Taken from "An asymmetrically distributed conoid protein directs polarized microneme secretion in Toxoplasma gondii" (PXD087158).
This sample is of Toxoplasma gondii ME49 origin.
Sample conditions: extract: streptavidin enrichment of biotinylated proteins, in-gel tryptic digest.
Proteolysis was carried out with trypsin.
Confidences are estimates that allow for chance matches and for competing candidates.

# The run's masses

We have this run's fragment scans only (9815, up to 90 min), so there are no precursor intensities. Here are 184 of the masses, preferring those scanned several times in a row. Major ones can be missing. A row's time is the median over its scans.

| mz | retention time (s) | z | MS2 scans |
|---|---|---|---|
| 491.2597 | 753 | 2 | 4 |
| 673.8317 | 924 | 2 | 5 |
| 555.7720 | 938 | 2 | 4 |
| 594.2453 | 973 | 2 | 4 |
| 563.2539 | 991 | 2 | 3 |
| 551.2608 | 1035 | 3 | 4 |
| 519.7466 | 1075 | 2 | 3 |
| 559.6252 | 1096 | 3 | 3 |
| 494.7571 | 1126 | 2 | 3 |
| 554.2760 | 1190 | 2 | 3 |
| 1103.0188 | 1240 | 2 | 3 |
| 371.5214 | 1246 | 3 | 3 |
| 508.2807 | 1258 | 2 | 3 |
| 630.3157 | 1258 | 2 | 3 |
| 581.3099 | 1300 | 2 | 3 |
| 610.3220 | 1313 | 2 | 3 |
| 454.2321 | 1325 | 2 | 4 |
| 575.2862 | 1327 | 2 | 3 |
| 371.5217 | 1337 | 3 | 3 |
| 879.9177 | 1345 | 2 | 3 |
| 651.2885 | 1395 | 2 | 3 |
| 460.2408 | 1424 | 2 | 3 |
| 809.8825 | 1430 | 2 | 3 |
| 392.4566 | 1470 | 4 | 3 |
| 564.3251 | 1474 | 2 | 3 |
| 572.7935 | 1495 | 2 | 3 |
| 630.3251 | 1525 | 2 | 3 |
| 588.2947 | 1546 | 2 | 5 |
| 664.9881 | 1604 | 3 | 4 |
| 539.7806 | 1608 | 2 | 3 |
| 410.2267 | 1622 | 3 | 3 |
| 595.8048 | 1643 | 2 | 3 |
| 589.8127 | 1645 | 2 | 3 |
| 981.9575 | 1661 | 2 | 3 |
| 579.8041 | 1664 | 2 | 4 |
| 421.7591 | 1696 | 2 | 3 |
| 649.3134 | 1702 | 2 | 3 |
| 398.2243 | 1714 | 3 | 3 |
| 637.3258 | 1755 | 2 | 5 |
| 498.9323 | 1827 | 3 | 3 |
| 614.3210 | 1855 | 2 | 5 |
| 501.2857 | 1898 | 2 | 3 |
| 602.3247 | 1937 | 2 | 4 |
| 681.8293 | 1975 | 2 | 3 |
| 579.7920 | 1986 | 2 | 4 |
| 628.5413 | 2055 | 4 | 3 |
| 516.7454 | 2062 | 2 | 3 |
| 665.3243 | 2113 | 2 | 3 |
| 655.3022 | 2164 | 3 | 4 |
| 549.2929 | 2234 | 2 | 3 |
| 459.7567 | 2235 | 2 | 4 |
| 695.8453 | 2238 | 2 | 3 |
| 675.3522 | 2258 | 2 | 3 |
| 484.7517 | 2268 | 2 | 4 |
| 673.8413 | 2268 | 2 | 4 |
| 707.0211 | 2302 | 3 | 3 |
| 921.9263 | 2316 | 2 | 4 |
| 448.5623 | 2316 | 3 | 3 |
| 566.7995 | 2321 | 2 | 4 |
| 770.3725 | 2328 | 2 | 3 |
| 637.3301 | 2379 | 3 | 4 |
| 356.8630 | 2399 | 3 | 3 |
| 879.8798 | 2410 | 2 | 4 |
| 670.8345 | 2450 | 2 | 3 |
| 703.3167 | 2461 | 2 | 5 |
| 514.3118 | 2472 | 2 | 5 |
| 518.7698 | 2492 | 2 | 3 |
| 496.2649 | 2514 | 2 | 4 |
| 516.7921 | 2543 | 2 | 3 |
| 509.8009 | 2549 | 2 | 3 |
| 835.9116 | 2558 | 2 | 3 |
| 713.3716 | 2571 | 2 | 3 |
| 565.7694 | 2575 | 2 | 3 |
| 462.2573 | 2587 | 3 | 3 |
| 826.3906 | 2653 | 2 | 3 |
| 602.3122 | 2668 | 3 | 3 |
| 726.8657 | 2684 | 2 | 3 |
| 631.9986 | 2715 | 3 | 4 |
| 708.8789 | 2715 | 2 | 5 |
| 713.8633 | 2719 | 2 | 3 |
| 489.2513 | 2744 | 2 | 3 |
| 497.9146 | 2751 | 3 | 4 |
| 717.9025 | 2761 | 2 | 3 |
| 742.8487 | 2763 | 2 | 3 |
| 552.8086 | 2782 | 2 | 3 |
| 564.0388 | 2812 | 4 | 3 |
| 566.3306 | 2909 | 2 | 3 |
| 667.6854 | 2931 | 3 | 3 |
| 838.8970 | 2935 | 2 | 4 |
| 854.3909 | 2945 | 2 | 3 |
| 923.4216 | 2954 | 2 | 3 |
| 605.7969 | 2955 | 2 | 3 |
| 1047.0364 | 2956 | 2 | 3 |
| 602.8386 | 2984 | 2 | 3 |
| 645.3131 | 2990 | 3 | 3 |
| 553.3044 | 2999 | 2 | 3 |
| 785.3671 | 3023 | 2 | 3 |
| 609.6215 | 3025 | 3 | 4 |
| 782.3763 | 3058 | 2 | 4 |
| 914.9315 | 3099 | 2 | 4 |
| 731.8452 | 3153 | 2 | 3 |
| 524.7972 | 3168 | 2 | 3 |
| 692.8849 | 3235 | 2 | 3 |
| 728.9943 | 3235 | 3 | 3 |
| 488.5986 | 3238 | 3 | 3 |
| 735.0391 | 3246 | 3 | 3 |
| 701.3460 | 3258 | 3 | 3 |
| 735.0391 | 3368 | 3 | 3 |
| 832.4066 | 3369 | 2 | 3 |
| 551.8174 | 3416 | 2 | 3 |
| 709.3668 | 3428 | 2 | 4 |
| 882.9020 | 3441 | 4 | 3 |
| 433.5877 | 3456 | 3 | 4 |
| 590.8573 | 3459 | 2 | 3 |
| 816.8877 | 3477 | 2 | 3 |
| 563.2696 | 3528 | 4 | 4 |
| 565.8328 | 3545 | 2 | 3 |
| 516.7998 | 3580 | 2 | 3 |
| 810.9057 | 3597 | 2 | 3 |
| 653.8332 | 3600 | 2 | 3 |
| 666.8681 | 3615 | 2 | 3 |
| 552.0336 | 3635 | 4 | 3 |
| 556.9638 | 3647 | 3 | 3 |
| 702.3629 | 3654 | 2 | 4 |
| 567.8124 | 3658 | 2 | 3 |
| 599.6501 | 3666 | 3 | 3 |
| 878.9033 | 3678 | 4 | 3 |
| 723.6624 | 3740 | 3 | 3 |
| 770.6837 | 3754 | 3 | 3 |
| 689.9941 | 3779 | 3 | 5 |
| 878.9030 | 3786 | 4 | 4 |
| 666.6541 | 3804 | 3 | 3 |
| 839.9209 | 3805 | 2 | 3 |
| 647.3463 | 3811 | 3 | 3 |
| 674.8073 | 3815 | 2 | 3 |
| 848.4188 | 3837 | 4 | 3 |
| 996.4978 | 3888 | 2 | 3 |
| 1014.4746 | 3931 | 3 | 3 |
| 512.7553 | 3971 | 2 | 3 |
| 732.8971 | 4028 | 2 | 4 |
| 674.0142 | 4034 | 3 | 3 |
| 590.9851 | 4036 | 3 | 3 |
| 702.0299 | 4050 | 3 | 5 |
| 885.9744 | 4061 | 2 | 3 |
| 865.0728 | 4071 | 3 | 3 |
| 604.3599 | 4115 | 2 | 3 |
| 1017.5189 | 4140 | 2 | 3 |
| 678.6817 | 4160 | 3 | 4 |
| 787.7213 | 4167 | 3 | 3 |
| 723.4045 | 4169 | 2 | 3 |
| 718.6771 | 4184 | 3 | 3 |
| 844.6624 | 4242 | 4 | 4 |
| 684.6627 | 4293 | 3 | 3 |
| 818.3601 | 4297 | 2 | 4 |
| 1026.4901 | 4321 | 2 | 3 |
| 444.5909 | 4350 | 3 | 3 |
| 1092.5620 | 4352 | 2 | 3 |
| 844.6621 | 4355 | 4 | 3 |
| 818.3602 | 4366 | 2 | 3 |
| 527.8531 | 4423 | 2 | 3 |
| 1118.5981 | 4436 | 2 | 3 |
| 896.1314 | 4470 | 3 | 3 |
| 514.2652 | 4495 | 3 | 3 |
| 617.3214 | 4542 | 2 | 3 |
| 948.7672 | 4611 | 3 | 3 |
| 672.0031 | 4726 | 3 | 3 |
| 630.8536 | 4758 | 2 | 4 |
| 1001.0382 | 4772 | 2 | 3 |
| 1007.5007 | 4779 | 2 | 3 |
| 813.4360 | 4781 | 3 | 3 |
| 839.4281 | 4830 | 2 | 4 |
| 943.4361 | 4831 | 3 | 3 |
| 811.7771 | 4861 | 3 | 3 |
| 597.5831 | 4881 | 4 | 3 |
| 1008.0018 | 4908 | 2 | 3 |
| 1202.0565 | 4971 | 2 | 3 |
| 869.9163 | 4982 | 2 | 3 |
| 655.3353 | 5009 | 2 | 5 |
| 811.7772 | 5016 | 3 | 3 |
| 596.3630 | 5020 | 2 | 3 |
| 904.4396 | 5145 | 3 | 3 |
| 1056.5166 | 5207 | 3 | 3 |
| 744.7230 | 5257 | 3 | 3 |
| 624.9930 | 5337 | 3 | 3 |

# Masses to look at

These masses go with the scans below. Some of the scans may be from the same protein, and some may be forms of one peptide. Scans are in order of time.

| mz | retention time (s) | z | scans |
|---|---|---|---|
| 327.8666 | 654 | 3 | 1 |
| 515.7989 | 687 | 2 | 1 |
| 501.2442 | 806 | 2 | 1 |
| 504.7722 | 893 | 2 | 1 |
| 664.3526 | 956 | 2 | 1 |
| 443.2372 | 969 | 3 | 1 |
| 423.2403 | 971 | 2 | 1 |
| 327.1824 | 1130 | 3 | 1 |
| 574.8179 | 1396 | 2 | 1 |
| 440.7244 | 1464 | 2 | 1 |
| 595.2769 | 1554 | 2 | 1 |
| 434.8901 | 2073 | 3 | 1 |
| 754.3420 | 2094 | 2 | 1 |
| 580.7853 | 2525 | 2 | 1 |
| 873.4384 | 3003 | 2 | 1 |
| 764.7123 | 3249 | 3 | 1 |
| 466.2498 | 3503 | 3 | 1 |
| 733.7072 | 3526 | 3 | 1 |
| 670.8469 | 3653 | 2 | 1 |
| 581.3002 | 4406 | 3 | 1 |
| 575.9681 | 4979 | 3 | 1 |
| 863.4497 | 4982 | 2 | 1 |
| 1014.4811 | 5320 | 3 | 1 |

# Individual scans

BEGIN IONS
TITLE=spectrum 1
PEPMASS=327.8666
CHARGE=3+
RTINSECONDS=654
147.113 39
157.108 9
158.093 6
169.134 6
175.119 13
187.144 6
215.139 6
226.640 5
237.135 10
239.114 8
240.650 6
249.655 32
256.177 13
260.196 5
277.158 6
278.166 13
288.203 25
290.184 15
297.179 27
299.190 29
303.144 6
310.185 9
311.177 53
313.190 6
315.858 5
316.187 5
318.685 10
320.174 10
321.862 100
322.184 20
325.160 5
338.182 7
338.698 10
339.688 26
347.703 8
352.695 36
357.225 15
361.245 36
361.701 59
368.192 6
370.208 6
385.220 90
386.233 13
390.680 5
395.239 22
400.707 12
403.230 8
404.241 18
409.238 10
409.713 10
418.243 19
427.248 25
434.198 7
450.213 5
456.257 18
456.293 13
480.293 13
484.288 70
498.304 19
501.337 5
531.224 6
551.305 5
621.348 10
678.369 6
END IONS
Identified fragments:
| m/z | ion |
|---|---|
| 147.113 | y1 |
| 260.196 | y2 |
| 361.245 | y3 |
| 498.304 | y4 |
| 249.655 | y4 2+ |
| 299.190 | y5 2+ |
| 256.177 | b2 |
| 385.220 | b3 |
| 484.288 | b4 |
| 621.348 | b5 |
| 311.177 | b5 2+ |
| 361.701 | b6 2+ |
| 418.243 | b7 2+ |
| 480.293 | y4-H2O |
| 240.650 | y4-H2O 2+ |
| 290.184 | y5-H2O 2+ |
| 404.241 | y7-H2O 2+ |
| 368.192 | b3-NH3 |
| 352.695 | b6-H2O 2+ |
| 409.238 | b7-H2O 2+ |
| 357.225 | a3 |
| 456.293 | a4 |
| 321.862 | prec-H2O 3+ |
| 187.144 | internal TL-CO |
| 215.139 | internal TL |
| 237.135 | internal VH |
| 239.114 | internal HT |
| 320.174 | internal VHT-H2O |
| 338.182 | internal VHT |
ID: RVEVHTLK
Estimated confidence: 99%

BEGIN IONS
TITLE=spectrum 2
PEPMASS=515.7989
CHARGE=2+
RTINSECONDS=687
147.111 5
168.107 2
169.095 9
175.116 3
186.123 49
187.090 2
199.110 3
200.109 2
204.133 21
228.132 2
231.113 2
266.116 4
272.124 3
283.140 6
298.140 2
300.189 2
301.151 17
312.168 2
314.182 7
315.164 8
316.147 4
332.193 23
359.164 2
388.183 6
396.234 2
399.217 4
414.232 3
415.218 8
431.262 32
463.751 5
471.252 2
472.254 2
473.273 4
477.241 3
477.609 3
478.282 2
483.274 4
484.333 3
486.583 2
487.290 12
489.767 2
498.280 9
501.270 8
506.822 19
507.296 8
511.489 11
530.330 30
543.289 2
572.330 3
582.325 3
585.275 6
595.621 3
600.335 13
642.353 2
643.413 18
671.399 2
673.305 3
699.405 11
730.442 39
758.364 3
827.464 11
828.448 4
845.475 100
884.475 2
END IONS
Identified fragments:
| m/z | ion |
|---|---|
| 147.111 | y1 |
| 204.133 | y2 |
| 332.193 | y3 |
| 431.262 | y4 |
| 530.330 | y5 |
| 643.413 | y6 |
| 730.442 | y7 |
| 845.475 | y8 |
| 487.290 | y9 2+ |
| 186.123 | b2 |
| 301.151 | b3 |
| 388.183 | b4 |
| 501.270 | b5 |
| 600.335 | b6 |
| 699.405 | b7 |
| 827.464 | b8 |
| 414.232 | b8 2+ |
| 884.475 | b9 |
| 314.182 | y3-H2O |
| 315.164 | y3-NH3 |
| 828.448 | y8-NH3 |
| 478.282 | y9-H2O 2+ |
| 169.095 | b2-NH3 |
| 283.140 | b3-H2O |
| 582.325 | b6-H2O |
| 473.273 | a5 |
| 415.218 | internal DSLV |
ID: GKDSLVVQGK
Estimated confidence: 99%

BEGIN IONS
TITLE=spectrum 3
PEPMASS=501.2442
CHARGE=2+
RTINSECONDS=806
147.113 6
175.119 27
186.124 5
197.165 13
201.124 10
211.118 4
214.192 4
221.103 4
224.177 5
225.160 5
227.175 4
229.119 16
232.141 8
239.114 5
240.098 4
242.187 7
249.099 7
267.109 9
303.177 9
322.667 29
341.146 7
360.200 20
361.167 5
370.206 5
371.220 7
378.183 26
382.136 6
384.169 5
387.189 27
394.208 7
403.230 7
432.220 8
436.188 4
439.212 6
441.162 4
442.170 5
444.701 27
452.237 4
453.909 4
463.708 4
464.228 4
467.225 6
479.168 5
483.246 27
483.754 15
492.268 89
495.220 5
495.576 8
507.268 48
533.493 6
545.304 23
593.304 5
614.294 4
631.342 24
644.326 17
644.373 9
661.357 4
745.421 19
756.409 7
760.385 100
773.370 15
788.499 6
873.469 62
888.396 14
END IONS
Identified fragments:
| m/z | ion |
|---|---|
| 175.119 | y1 |
| 232.141 | y2 |
| 360.200 | y3 |
| 507.268 | y4 |
| 644.326 | y5 |
| 322.667 | y5 2+ |
| 773.370 | y6 |
| 387.189 | y6 2+ |
| 888.396 | y7 |
| 444.701 | y7 2+ |
| 229.119 | b2 |
| 495.220 | b4 |
| 378.183 | y6-H2O 2+ |
| 436.188 | y7-NH3 2+ |
| 201.124 | a2 |
| 467.225 | a4 |
| 382.136 | internal DEH |
ID: LDEHFQGR
Estimated confidence: 99%

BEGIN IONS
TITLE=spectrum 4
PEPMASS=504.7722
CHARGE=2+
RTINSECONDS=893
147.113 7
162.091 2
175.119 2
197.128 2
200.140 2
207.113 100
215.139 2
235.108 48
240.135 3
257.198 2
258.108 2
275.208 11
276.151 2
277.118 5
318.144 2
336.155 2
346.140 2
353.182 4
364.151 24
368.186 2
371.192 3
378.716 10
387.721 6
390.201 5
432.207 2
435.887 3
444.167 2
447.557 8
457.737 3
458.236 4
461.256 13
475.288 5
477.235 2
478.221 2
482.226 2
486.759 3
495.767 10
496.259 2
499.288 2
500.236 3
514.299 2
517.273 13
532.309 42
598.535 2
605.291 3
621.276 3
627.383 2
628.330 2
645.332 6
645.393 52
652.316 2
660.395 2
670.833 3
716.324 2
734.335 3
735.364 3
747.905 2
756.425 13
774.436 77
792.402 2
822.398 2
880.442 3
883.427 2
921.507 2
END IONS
Identified fragments:
| m/z | ion |
|---|---|
| 147.113 | y1 |
| 275.208 | y2 |
| 475.288 | y4 |
| 532.309 | y5 |
| 645.393 | y6 |
| 774.436 | y7 |
| 387.721 | y7 2+ |
| 921.507 | y8 |
| 461.256 | y8 2+ |
| 235.108 | b2 |
| 364.151 | b3 |
| 477.235 | b4 |
| 605.291 | b6 |
| 734.335 | b7 |
| 257.198 | y2-H2O |
| 514.299 | y5-H2O |
| 627.383 | y6-H2O |
| 756.425 | y7-H2O |
| 378.716 | y7-H2O 2+ |
| 346.140 | b3-H2O |
| 716.324 | b7-H2O |
| 207.113 | a2 |
| 336.155 | a3 |
| 495.767 | prec-H2O 2+ |
| 496.259 | prec-NH3 2+ |
| 258.108 | internal GAE |
| 277.118 | internal FE |
| 371.192 | internal ELGA |
| 390.201 | internal FEL |
ID: SFELGAEKK
Estimated confidence: 99%

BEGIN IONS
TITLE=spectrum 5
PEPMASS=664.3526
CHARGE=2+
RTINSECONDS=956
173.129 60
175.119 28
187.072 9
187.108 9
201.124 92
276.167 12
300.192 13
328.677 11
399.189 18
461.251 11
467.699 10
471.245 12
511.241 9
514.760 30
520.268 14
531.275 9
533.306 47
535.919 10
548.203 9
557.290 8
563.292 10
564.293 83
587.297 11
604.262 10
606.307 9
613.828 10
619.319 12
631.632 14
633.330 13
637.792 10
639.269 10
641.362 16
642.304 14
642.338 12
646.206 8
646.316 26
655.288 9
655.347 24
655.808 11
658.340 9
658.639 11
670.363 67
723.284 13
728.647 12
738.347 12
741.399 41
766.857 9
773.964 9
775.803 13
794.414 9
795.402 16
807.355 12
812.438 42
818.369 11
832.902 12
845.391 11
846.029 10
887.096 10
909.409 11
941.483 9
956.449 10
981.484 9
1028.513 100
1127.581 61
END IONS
Identified fragments:
| m/z | ion |
|---|---|
| 175.119 | y1 |
| 276.167 | y2 |
| 533.306 | y5 |
| 670.363 | y6 |
| 741.399 | y7 |
| 812.438 | y8 |
| 941.483 | y9 |
| 471.245 | y9 2+ |
| 1028.513 | y10 |
| 514.760 | y10 2+ |
| 1127.581 | y11 |
| 564.293 | y11 2+ |
| 613.828 | y12 2+ |
| 201.124 | b2 |
| 300.192 | b3 |
| 658.340 | b7 |
| 795.402 | b8 |
| 173.129 | a2 |
| 655.347 | prec-H2O 2+ |
| 187.108 | internal VS |
ID: TVVSEAAHGTVTR
Estimated confidence: 99%

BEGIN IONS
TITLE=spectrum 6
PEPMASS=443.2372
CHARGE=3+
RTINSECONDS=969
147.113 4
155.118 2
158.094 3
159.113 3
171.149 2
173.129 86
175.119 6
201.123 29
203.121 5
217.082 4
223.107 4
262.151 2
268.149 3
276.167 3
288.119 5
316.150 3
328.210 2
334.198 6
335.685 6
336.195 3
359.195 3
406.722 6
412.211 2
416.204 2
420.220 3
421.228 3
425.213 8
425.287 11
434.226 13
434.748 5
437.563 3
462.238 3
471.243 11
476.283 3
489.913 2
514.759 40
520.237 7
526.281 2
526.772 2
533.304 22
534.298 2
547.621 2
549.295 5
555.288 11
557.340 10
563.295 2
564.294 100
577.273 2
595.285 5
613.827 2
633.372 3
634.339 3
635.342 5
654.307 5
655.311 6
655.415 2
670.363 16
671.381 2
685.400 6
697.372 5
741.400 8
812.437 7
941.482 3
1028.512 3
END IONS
Same neutral mass as scan 5, at another charge and at about the same time. Shared peaks include that scan's y7, y8, y9, y9 2+, y10, y10 2+, y11 2+ and y12 2+.
Identified fragments:
| m/z | ion |
|---|---|
| 175.119 | y1 |
| 276.167 | y2 |
| 476.283 | y4 |
| 533.304 | y5 |
| 670.363 | y6 |
| 335.685 | y6 2+ |
| 741.400 | y7 |
| 812.437 | y8 |
| 406.722 | y8 2+ |
| 941.482 | y9 |
| 471.243 | y9 2+ |
| 1028.512 | y10 |
| 514.759 | y10 2+ |
| 564.294 | y11 2+ |
| 613.827 | y12 2+ |
| 201.123 | b2 |
| 526.772 | b11 2+ |
| 158.094 | y1-NH3 |
| 462.238 | y9-H2O 2+ |
| 555.288 | y11-H2O 2+ |
| 173.129 | a2 |
| 437.563 | prec-NH3 3+ |
| 217.082 | internal SE |
| 288.119 | internal SEA |
| 316.150 | internal VSE |
| 359.195 | internal GTVT |
ID: TVVSEAAHGTVTR
Estimated confidence: 99%

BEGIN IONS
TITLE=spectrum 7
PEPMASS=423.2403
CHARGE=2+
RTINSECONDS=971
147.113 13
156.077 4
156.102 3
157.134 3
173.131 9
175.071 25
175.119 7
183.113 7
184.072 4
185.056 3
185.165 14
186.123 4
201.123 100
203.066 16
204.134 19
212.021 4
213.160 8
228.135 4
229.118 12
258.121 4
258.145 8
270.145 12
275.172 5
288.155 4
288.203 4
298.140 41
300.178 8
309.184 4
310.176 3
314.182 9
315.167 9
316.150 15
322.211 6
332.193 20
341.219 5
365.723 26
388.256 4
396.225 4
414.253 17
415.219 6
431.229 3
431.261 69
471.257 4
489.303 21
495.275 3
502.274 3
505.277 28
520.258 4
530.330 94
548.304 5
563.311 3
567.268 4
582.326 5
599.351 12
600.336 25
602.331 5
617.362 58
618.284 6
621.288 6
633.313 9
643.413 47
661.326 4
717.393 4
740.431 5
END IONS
Against scan 2, this peptide measures about 185.12 Da lighter. Recurring here: that scan's y1, y2, y3, y4, y5 and y6. Moved by the same mass: that scan's b4 to 203.066 (b2 here), b5 to 316.150 (b3 here), b6 to 415.219 (b4 here).
Identified fragments:
| m/z | ion |
|---|---|
| 147.113 | y1 |
| 204.134 | y2 |
| 332.193 | y3 |
| 431.261 | y4 |
| 530.330 | y5 |
| 643.413 | y6 |
| 322.211 | y6 2+ |
| 365.723 | y7 2+ |
| 203.066 | b2 |
| 316.150 | b3 |
| 415.219 | b4 |
| 186.123 | y2-H2O |
| 314.182 | y3-H2O |
| 315.167 | y3-NH3 |
| 185.056 | b2-H2O |
| 298.140 | b3-H2O |
| 175.071 | a2 |
| 288.155 | a3 |
| 183.113 | internal SL-H2O |
| 185.165 | internal LV-CO |
| 201.123 | internal SL |
| 213.160 | internal LV |
| 228.135 | internal VQ |
ID: DSLVVQGK
Estimated confidence: 99%

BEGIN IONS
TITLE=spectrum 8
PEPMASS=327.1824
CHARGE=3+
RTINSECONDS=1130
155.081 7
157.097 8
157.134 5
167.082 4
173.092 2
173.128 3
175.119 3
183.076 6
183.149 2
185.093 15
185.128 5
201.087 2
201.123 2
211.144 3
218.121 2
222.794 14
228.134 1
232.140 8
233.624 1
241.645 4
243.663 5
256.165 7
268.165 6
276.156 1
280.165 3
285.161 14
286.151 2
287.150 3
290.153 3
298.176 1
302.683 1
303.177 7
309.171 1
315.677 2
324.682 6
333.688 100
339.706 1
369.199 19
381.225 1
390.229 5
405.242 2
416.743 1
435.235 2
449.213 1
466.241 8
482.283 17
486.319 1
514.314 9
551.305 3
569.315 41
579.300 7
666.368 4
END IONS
Identified fragments:
| m/z | ion |
|---|---|
| 175.119 | y1 |
| 232.140 | y2 |
| 369.199 | y3 |
| 482.283 | y4 |
| 241.645 | y4 2+ |
| 569.315 | y5 |
| 285.161 | y5 2+ |
| 666.368 | y6 |
| 333.688 | y6 2+ |
| 222.794 | y6 3+ |
| 390.229 | y7 2+ |
| 201.087 | b2 |
| 551.305 | y5-H2O |
| 276.156 | y5-H2O 2+ |
| 324.682 | y6-H2O 2+ |
| 381.225 | y7-H2O 2+ |
| 416.743 | y8-H2O 2+ |
| 183.076 | b2-H2O |
| 173.092 | a2 |
| 157.097 | internal PS-CO |
| 157.134 | internal AI-CO |
| 167.082 | internal PS-H2O |
| 173.128 | internal SL-CO |
| 183.149 | internal IP-CO |
| 185.093 | internal PS |
| 185.128 | internal AI |
| 201.123 | internal SL |
| 211.144 | internal IP |
| 280.165 | internal IPS-H2O |
| 298.176 | internal IPS |
| 435.235 | internal PSLH |
ID: EAIPSLHGR
Estimated confidence: 99%

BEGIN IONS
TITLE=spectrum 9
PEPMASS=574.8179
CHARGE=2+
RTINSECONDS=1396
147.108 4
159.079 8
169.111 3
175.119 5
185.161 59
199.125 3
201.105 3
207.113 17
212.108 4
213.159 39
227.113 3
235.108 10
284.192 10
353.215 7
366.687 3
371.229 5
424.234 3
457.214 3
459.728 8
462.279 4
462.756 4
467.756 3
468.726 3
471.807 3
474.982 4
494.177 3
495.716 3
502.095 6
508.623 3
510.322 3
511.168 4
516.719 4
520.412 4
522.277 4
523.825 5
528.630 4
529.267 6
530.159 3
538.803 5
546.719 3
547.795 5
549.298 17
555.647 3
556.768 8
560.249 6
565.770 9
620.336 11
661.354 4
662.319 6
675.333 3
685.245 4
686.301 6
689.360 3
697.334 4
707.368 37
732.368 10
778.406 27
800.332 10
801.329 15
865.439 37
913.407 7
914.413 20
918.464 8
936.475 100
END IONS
Identified fragments:
| m/z | ion |
|---|---|
| 175.119 | y1 |
| 549.298 | y5 |
| 620.336 | y6 |
| 707.368 | y7 |
| 778.406 | y8 |
| 865.439 | y9 |
| 936.475 | y10 |
| 213.159 | b2 |
| 371.229 | b4 |
| 689.360 | y7-H2O |
| 918.464 | y10-H2O |
| 353.215 | b4-H2O |
ID: LVASASASSLSR
Estimated confidence: 99%

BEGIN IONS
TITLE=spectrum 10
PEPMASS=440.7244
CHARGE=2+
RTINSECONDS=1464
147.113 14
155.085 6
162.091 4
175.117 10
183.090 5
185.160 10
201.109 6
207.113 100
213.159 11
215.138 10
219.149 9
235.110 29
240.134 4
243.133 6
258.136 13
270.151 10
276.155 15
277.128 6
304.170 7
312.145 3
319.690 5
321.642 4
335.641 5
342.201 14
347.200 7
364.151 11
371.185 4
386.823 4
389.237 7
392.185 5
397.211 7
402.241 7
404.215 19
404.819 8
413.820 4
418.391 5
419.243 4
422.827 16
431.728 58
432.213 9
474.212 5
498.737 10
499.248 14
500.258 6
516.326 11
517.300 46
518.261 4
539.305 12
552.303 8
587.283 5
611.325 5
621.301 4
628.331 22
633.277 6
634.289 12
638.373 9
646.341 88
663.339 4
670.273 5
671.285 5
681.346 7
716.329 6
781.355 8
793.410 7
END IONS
Compared with scan 4, the neutral mass is about 128.10 Da lighter. The peaks in common include that scan's b2, b3 and y1. Shifted by that mass, divided by the ion's charge: scan 4's y5 to 404.215 (y4 here), y6 to 517.300 (y5 here), y7 to 646.341 (y6 here), y8 to 793.410 (y7 here), y8 2+ to 397.211 (y7 2+ here).
Identified fragments:
| m/z | ion |
|---|---|
| 147.113 | y1 |
| 276.155 | y2 |
| 404.215 | y4 |
| 517.300 | y5 |
| 646.341 | y6 |
| 793.410 | y7 |
| 397.211 | y7 2+ |
| 235.110 | b2 |
| 364.151 | b3 |
| 628.331 | y6-H2O |
| 587.283 | b6-H2O |
| 716.329 | b7-H2O |
| 207.113 | a2 |
| 432.213 | prec-NH3 2+ |
| 215.138 | internal EL-CO |
| 243.133 | internal EL |
ID: SFELGAEK
Estimated confidence: 99%

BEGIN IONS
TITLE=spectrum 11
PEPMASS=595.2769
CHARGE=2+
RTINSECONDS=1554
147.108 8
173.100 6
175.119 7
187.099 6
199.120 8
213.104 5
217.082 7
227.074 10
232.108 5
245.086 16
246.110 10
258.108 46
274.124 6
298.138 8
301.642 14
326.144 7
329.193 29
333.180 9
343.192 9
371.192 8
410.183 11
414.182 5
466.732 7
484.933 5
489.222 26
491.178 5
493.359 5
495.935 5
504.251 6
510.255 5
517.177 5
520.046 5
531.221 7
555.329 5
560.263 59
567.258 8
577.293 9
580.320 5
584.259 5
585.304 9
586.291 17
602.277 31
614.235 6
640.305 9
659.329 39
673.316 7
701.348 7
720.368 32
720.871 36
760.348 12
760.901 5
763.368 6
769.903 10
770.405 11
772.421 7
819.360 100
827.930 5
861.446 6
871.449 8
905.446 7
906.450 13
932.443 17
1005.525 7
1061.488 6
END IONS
Identified fragments:
| m/z | ion |
|---|---|
| 175.119 | y1 |
| 329.193 | y3 |
| 489.222 | y4 |
| 560.263 | y5 |
| 659.329 | y6 |
| 819.360 | y7 |
| 410.183 | y7 2+ |
| 932.443 | y8 |
| 1061.488 | y9 |
| 258.108 | b3 |
| 371.192 | b4 |
| 531.221 | b5 |
| 274.124 | internal IC[Carbamidomethyl] |
ID: GAEIC[Carbamidomethyl]VAC[Carbamidomethyl]PGR
Estimated confidence: 99%

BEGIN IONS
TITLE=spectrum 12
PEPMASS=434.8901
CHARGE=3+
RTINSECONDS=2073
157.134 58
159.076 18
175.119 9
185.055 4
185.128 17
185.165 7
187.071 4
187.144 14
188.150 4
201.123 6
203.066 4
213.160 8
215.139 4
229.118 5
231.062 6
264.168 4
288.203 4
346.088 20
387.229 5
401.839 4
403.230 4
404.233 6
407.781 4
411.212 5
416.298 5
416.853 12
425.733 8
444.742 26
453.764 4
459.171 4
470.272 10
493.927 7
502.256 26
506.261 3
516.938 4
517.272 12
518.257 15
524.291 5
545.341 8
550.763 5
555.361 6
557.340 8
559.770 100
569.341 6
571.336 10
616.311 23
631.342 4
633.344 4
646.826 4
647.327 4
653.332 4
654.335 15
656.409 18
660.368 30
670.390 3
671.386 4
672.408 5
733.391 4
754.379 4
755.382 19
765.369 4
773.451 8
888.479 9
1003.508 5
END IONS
Identified fragments:
| m/z | ion |
|---|---|
| 175.119 | y1 |
| 288.203 | y2 |
| 416.298 | y3 |
| 545.341 | y4 |
| 660.368 | y5 |
| 773.451 | y6 |
| 387.229 | y6 2+ |
| 888.479 | y7 |
| 444.742 | y7 2+ |
| 1003.508 | y8 |
| 502.256 | y8 2+ |
| 559.770 | y9 2+ |
| 616.311 | y10 2+ |
| 411.212 | y10 3+ |
| 185.128 | b2 |
| 264.168 | y4-H2O 2+ |
| 550.763 | y9-H2O 2+ |
| 157.134 | a2 |
| 201.123 | internal LD-CO |
| 203.066 | internal DD-CO |
| 229.118 | internal LD |
| 231.062 | internal DD |
| 346.088 | internal DDD |
| 459.171 | internal LDDD |
ID: ALDDDIDEKLR
Estimated confidence: 99%

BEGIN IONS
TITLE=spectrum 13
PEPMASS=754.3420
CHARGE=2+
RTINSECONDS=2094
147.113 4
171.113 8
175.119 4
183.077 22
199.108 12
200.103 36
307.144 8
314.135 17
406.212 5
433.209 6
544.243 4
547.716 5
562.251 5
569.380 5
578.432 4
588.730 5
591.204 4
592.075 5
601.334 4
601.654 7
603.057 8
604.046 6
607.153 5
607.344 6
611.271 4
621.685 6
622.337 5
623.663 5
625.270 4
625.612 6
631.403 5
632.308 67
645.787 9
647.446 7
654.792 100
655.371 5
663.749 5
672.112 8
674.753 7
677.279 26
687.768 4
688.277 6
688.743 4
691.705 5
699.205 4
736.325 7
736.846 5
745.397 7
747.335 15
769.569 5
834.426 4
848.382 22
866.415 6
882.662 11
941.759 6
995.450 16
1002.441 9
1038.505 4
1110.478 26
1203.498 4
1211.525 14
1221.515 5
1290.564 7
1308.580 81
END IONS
Identified fragments:
| m/z | ion |
|---|---|
| 147.113 | y1 |
| 307.144 | y2 |
| 406.212 | y3 |
| 632.308 | y5 |
| 747.335 | y6 |
| 848.382 | y7 |
| 995.450 | y8 |
| 1110.478 | y9 |
| 1211.525 | y10 |
| 1308.580 | y11 |
| 654.792 | y11 2+ |
| 200.103 | b2 |
| 1290.564 | y11-H2O |
| 645.787 | y11-H2O 2+ |
| 183.077 | b2-NH3 |
| 171.113 | internal PT-CO |
| 199.108 | internal PT |
| 314.135 | internal PTD |
| 562.251 | internal PTDFT |
| 677.279 | internal PTDFTD |
ID: AQPTDFTDPEVC[Carbamidomethyl]K
Estimated confidence: 99%

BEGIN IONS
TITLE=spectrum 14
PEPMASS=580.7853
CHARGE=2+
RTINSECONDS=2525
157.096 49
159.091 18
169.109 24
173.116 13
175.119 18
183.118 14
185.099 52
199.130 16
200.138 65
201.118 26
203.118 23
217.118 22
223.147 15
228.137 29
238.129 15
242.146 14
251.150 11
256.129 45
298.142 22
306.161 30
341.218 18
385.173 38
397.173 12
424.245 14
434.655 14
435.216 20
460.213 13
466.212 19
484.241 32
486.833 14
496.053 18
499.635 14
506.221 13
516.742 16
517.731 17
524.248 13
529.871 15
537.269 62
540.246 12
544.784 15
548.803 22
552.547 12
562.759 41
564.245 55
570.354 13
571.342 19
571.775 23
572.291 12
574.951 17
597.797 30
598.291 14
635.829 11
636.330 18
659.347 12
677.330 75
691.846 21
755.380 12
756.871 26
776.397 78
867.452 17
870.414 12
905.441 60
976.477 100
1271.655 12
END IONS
Identified fragments:
| m/z | ion |
|---|---|
| 175.119 | y1 |
| 306.161 | y2 |
| 564.245 | y4 |
| 677.330 | y5 |
| 776.397 | y6 |
| 905.441 | y7 |
| 976.477 | y8 |
| 537.269 | y9 2+ |
| 256.129 | b3 |
| 385.173 | b4 |
| 484.241 | b5 |
| 157.096 | a2 |
| 228.137 | a3 |
| 571.775 | prec-H2O 2+ |
| 298.142 | internal PAE |
ID: SPAEVIEEMR
Estimated confidence: 99%

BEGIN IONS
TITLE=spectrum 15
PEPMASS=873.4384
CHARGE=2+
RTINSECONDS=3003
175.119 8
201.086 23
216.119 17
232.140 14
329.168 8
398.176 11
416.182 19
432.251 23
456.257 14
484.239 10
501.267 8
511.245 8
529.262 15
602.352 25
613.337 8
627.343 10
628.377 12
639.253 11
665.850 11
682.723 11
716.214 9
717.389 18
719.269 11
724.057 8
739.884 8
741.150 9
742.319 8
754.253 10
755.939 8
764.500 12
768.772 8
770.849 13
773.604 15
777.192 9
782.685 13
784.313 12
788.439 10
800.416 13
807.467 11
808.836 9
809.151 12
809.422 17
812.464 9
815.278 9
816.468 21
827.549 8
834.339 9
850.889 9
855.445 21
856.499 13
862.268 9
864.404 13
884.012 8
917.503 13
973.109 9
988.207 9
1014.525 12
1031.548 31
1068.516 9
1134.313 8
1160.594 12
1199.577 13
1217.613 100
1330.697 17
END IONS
Identified fragments:
| m/z | ion |
|---|---|
| 175.119 | y1 |
| 232.140 | y2 |
| 432.251 | y4 |
| 717.389 | y7 |
| 816.468 | y8 |
| 917.503 | y9 |
| 1031.548 | y10 |
| 1160.594 | y11 |
| 1217.613 | y12 |
| 1330.697 | y13 |
| 665.850 | y13 2+ |
| 201.086 | b2 |
| 416.182 | b4 |
| 529.262 | b5 |
| 1014.525 | y10-NH3 |
| 511.245 | b5-H2O |
| 501.267 | a5 |
ID: AETNIGENTVDGLSLGR
Estimated confidence: 99%

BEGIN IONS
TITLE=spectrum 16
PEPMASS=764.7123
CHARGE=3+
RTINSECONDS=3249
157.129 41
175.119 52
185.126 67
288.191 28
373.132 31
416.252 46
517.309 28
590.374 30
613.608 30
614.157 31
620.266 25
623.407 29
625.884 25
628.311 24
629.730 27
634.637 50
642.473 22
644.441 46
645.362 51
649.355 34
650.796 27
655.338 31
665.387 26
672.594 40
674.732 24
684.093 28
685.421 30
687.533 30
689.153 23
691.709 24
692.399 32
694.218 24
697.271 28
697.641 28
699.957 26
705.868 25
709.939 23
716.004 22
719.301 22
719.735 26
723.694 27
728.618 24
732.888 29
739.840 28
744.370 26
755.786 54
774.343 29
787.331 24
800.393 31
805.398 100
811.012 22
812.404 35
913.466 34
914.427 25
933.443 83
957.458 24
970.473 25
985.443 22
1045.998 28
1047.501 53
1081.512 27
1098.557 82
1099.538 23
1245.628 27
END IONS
Identified fragments:
| m/z | ion |
|---|---|
| 175.119 | y1 |
| 517.309 | y4 |
| 645.362 | y5 |
| 805.398 | y6 |
| 1047.501 | y8 |
| 185.126 | b2 |
| 800.393 | b7 |
| 913.466 | b8 |
| 1098.557 | b10 |
| 1245.628 | b11 |
| 744.370 | b13 2+ |
| 1045.998 | y17-NH3 2+ |
ID: LALSYHDLGQFNQC[Carbamidomethyl]QTQLR
Estimated confidence: 99%

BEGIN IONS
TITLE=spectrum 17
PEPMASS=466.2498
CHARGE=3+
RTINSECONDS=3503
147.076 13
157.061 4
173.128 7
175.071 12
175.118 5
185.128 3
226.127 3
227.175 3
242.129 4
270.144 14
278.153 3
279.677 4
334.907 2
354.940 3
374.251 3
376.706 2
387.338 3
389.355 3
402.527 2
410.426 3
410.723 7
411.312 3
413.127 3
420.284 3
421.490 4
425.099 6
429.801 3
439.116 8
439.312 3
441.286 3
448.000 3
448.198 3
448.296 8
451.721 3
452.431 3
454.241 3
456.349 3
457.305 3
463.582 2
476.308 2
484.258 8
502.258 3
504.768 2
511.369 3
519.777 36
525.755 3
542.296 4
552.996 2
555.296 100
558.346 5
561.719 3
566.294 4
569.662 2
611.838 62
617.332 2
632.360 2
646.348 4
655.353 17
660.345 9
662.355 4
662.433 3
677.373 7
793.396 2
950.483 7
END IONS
Identified fragments:
| m/z | ion |
|---|---|
| 175.118 | y1 |
| 558.346 | y4 |
| 279.677 | y4 2+ |
| 410.723 | y6 2+ |
| 484.258 | y7 2+ |
| 519.777 | y8 2+ |
| 555.296 | y9 2+ |
| 611.838 | y10 2+ |
| 655.353 | y11 2+ |
| 175.071 | b2 |
| 950.483 | y7-NH3 |
| 646.348 | y11-H2O 2+ |
| 157.061 | b2-H2O |
| 270.144 | b3-H2O |
| 147.076 | a2 |
| 185.128 | internal LA |
ID: SSLAAFFDLNRR
Estimated confidence: 99%

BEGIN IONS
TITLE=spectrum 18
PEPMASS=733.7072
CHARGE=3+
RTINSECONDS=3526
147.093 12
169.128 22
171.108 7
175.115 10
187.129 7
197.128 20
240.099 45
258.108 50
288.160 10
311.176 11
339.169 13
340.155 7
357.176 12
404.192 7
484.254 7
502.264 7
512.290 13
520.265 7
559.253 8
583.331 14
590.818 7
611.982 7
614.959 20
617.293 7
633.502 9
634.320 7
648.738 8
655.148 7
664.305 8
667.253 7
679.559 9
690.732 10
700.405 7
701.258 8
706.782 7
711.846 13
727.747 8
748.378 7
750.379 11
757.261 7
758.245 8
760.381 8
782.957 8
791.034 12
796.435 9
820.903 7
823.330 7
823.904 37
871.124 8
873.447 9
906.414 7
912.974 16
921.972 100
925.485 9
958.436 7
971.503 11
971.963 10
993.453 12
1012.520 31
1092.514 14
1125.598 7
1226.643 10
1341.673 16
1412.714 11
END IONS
Identified fragments:
| m/z | ion |
|---|---|
| 512.290 | y4 |
| 583.331 | y5 |
| 796.435 | y7 |
| 925.485 | y8 |
| 1012.520 | y9 |
| 1125.598 | y10 |
| 1226.643 | y11 |
| 1341.673 | y12 |
| 1412.714 | y13 |
| 750.379 | y14 2+ |
| 823.904 | y15 2+ |
| 873.447 | y16 2+ |
| 921.972 | y17 2+ |
| 971.503 | y18 2+ |
| 258.108 | b2 |
| 357.176 | b3 |
| 912.974 | y17-H2O 2+ |
| 240.099 | b2-H2O |
| 339.169 | b3-H2O |
| 340.155 | b3-NH3 |
| 197.128 | internal VP |
| 502.264 | internal PVFSA |
| 617.293 | internal PVFSAD |
ID: EQVPVFSADTLSENVATHVR
Estimated confidence: 99%

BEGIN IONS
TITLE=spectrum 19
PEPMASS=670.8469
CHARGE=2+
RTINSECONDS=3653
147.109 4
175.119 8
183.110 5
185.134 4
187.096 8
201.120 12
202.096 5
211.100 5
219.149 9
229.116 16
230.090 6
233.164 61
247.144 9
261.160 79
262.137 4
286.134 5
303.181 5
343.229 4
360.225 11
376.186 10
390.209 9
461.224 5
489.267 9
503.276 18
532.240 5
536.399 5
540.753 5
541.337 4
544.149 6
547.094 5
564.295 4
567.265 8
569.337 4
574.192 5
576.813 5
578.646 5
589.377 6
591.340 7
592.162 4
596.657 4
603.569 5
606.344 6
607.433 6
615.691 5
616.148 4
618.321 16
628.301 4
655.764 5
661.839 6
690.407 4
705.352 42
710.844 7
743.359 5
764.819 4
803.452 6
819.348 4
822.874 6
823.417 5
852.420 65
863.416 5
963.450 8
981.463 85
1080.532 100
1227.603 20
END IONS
Identified fragments:
| m/z | ion |
|---|---|
| 175.119 | y1 |
| 303.181 | y3 |
| 390.209 | y4 |
| 618.321 | y6 |
| 705.352 | y7 |
| 852.420 | y8 |
| 981.463 | y9 |
| 1080.532 | y10 |
| 1227.603 | y11 |
| 261.160 | b2 |
| 360.225 | b3 |
| 489.267 | b4 |
| 963.450 | y9-H2O |
| 233.164 | a2 |
| 661.839 | prec-H2O 2+ |
| 219.149 | internal FV-CO |
| 229.116 | internal VE |
| 247.144 | internal FV |
| 376.186 | internal FVE |
ID: IFVEFSDLSGAR
Estimated confidence: 99%

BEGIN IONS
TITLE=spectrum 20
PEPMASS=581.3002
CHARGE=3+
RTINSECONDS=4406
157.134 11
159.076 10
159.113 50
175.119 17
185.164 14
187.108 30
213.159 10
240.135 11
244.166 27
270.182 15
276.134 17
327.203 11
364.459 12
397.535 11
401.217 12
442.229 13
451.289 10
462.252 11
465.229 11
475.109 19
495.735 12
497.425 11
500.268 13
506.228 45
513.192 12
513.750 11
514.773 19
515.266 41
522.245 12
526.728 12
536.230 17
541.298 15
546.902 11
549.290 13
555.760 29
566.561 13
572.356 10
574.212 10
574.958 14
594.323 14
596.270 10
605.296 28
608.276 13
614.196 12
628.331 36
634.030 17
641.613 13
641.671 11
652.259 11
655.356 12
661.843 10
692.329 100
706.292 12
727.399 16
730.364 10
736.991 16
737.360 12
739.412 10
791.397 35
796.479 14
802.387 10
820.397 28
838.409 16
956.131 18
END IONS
Identified fragments:
| m/z | ion |
|---|---|
| 244.166 | y2 |
| 506.228 | y4 |
| 605.296 | y5 |
| 692.329 | y6 |
| 791.397 | y7 |
| 187.108 | b2 |
| 737.360 | b7 |
| 838.409 | b8 |
| 327.203 | y3-CH4SO |
| 442.229 | y4-CH4SO |
| 541.298 | y5-CH4SO |
| 628.331 | y6-CH4SO |
| 727.399 | y7-CH4SO |
| 515.266 | b5-H2O |
| 820.397 | b8-H2O |
| 159.113 | a2 |
| 276.134 | internal AFG |
ID: SVFQAFGTIVSVDM[Oxidation]PK
Estimated confidence: 99%

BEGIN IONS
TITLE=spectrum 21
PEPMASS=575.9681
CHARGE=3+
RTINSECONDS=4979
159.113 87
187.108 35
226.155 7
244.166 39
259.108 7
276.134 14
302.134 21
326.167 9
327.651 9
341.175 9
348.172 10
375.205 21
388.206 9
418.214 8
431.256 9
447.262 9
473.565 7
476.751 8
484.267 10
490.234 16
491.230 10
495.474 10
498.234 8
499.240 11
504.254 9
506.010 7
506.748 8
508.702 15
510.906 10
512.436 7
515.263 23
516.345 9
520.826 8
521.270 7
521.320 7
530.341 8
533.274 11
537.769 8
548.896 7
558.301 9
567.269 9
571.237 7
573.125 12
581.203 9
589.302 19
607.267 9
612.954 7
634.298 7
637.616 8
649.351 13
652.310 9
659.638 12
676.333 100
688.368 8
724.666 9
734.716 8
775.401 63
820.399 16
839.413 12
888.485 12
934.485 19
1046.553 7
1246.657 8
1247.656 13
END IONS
Against scan 20, the neutral mass is about 16.00 Da lighter. Recurring here: that scan's b2 and y2. Moved by the same mass: that scan's y4 to 490.234, y5 to 589.302, y6 to 676.333, y7 to 775.401.
Identified fragments:
| m/z | ion |
|---|---|
| 244.166 | y2 |
| 375.205 | y3 |
| 490.234 | y4 |
| 589.302 | y5 |
| 676.333 | y6 |
| 775.401 | y7 |
| 388.206 | y7 2+ |
| 888.485 | y8 |
| 1046.553 | y10 |
| 187.108 | b2 |
| 533.274 | b5 |
| 226.155 | y2-H2O |
| 1246.657 | y12-H2O |
| 515.263 | b5-H2O |
| 820.399 | b8-H2O |
| 159.113 | a2 |
| 276.134 | internal FQ |
| 302.134 | internal SVD |
ID: SVFQAFGTIVSVDMPK
Estimated confidence: 99%

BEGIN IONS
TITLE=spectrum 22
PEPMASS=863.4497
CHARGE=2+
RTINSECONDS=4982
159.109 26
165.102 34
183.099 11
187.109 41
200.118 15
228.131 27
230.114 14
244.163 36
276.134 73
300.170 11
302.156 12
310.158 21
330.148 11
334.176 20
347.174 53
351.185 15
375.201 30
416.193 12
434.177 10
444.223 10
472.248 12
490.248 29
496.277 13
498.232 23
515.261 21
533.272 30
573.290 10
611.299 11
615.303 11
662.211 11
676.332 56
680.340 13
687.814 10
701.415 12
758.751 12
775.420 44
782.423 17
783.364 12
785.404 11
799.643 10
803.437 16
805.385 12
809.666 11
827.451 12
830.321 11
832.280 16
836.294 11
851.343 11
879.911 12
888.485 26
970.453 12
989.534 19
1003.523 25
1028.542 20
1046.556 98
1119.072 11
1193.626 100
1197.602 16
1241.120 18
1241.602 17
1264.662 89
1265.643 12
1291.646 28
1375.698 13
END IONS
Same neutral mass as scan 21, in a different charge state and at about the same time. Recurring here: scan 21's b2, b5, y2, y3, y6, y8 and y10.
Identified fragments:
| m/z | ion |
|---|---|
| 244.163 | y2 |
| 375.201 | y3 |
| 676.332 | y6 |
| 888.485 | y8 |
| 989.534 | y9 |
| 1046.556 | y10 |
| 1193.626 | y11 |
| 1264.662 | y12 |
| 187.109 | b2 |
| 334.176 | b3 |
| 533.272 | b5 |
| 680.340 | b6 |
| 1028.542 | y10-H2O |
| 1375.698 | y13-NH3 |
| 444.223 | b4-H2O |
| 515.261 | b5-H2O |
| 276.134 | internal FQ |
| 347.174 | internal FQA |
ID: SVFQAFGTIVSVDMPK
Estimated confidence: 99%

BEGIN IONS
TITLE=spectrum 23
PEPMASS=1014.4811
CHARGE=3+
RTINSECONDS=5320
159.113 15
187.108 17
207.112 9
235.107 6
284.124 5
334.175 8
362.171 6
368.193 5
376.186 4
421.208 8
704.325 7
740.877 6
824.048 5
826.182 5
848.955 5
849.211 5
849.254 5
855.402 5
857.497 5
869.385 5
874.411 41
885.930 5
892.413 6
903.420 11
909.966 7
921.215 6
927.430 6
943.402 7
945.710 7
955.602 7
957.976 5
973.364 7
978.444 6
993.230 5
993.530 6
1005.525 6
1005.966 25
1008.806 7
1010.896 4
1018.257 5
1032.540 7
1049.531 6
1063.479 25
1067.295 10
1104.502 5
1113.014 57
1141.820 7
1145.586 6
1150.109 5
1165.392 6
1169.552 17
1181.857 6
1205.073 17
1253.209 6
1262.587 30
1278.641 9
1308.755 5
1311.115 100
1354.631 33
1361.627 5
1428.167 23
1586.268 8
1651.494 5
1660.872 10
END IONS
Identified fragments:
| m/z | ion |
|---|---|
| 1005.966 | y16 2+ |
| 1063.479 | y17 2+ |
| 1113.014 | y18 2+ |
| 1169.552 | y19 2+ |
| 1205.073 | y20 2+ |
| 1262.587 | y21 2+ |
| 1311.115 | y22 2+ |
| 1354.631 | y23 2+ |
| 903.420 | y23 3+ |
| 1428.167 | y24 2+ |
| 187.108 | b2 |
| 334.175 | b3 |
| 421.208 | b4 |
| 704.325 | b7 |
| 1104.502 | y18-NH3 2+ |
| 1361.627 | b24-NH3 2+ |
| 159.113 | a2 |
| 1008.806 | prec-NH3 3+ |
| 207.112 | internal FS-CO |
| 235.107 | internal FS |
| 284.124 | internal PDA |
| 376.186 | internal DLF |
ID: SVFSPDAIVDNFADRPC[Carbamidomethyl]QSAWDLFQR
Estimated confidence: 90%

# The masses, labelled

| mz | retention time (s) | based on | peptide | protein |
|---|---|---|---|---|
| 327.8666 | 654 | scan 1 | RVEVHTLK | RNA recognition motif-containing protein (A0A125YU00) |
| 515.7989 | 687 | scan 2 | GKDSLVVQGK | RPL44 |
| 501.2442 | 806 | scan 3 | LDEHFQGR | U1 snRNP-associated protein Usp106, putative (A0A125YN00) |
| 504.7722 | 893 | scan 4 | SFELGAEKK | RPL44 |
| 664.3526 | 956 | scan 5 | TVVSEAAHGTVTR | isocitrate dehydrogenase (NADP(+)) (S8EUA8) |
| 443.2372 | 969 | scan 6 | TVVSEAAHGTVTR | isocitrate dehydrogenase (NADP(+)) (S8EUA8) |
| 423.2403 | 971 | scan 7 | DSLVVQGK | RPL44 |
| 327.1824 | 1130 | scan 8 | EAIPSLHGR | RNA recognition motif-containing protein (A0A125YU00) |
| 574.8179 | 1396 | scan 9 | LVASASASSLSR | SPRY domain-containing protein (A0A125YSA5) |
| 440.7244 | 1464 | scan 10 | SFELGAEK | RPL44 |
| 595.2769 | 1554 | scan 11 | GAEIC[Carbamidomethyl]VAC[Carbamidomethyl]PGR | DDX17 |
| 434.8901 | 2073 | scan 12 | ALDDDIDEKLR | U1 snRNP-associated protein Usp106, putative (A0A125YN00) |
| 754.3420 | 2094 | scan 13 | AQPTDFTDPEVC[Carbamidomethyl]K | U1 snRNP-associated protein Usp106, putative (A0A125YN00) |
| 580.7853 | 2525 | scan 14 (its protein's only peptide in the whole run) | SPAEVIEEMR | Uncharacterized protein (S8GC95) (rests on one peptide) |
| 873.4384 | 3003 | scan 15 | AETNIGENTVDGLSLGR | TBC domain-containing protein (S8EZ90) |
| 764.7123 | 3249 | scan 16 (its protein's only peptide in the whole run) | LALSYHDLGQFNQC[Carbamidomethyl]QTQLR | SAC3/GANP family protein (A0A125YQJ8) (rests on one peptide) |
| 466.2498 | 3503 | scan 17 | SSLAAFFDLNRR | SPRY domain-containing protein (A0A125YSA5) |
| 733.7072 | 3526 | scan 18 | EQVPVFSADTLSENVATHVR | TBC domain-containing protein (S8EZ90) |
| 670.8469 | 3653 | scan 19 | IFVEFSDLSGAR | RNA recognition motif-containing protein (A0A125YU00) |
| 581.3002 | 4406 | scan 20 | SVFQAFGTIVSVDM[Oxidation]PK | RNA recognition motif-containing protein (A0A125YU00) |
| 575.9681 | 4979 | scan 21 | SVFQAFGTIVSVDMPK | RNA recognition motif-containing protein (A0A125YU00) |
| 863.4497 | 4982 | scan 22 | SVFQAFGTIVSVDMPK | RNA recognition motif-containing protein (A0A125YU00) |
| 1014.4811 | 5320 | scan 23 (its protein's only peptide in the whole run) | SVFSPDAIVDNFADRPC[Carbamidomethyl]QSAWDLFQR | Long-chain fatty acid CoA ligase, putative (S8FA45) (rests on one peptide) |

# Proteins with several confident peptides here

- Scans 1, 8, 19, 20, 21 and 22: 4 peptides of RNA recognition motif-containing protein (TGME49_202770, A0A125YU00). These scans cover residues 93-108, 476-483 and 488-508 of its 532 residues.
- Scans 2, 4, 7 and 10: 4 peptides of Ribosomal protein RPL44 (RPL44, A0A125YNY1). These scans cover residues 31-40 and 90-98 of its 105 residues.
- Scans 3, 12 and 13: 3 peptides of U1 snRNP-associated protein Usp106, putative (TGME49_262960, A0A125YN00). These scans cover residues 17-29, 130-140 and 202-209 of its 394 residues.
- Scans 9 and 17: 2 peptides of SPRY domain-containing protein (TGME49_293060, A0A125YSA5). These scans cover residues 155-166 and 629-640 of its 740 residues.
- Scans 15 and 18: 2 peptides of TBC domain-containing protein (TGME49_275350, S8EZ90). These scans cover residues 223-242 and 675-691 of its 943 residues.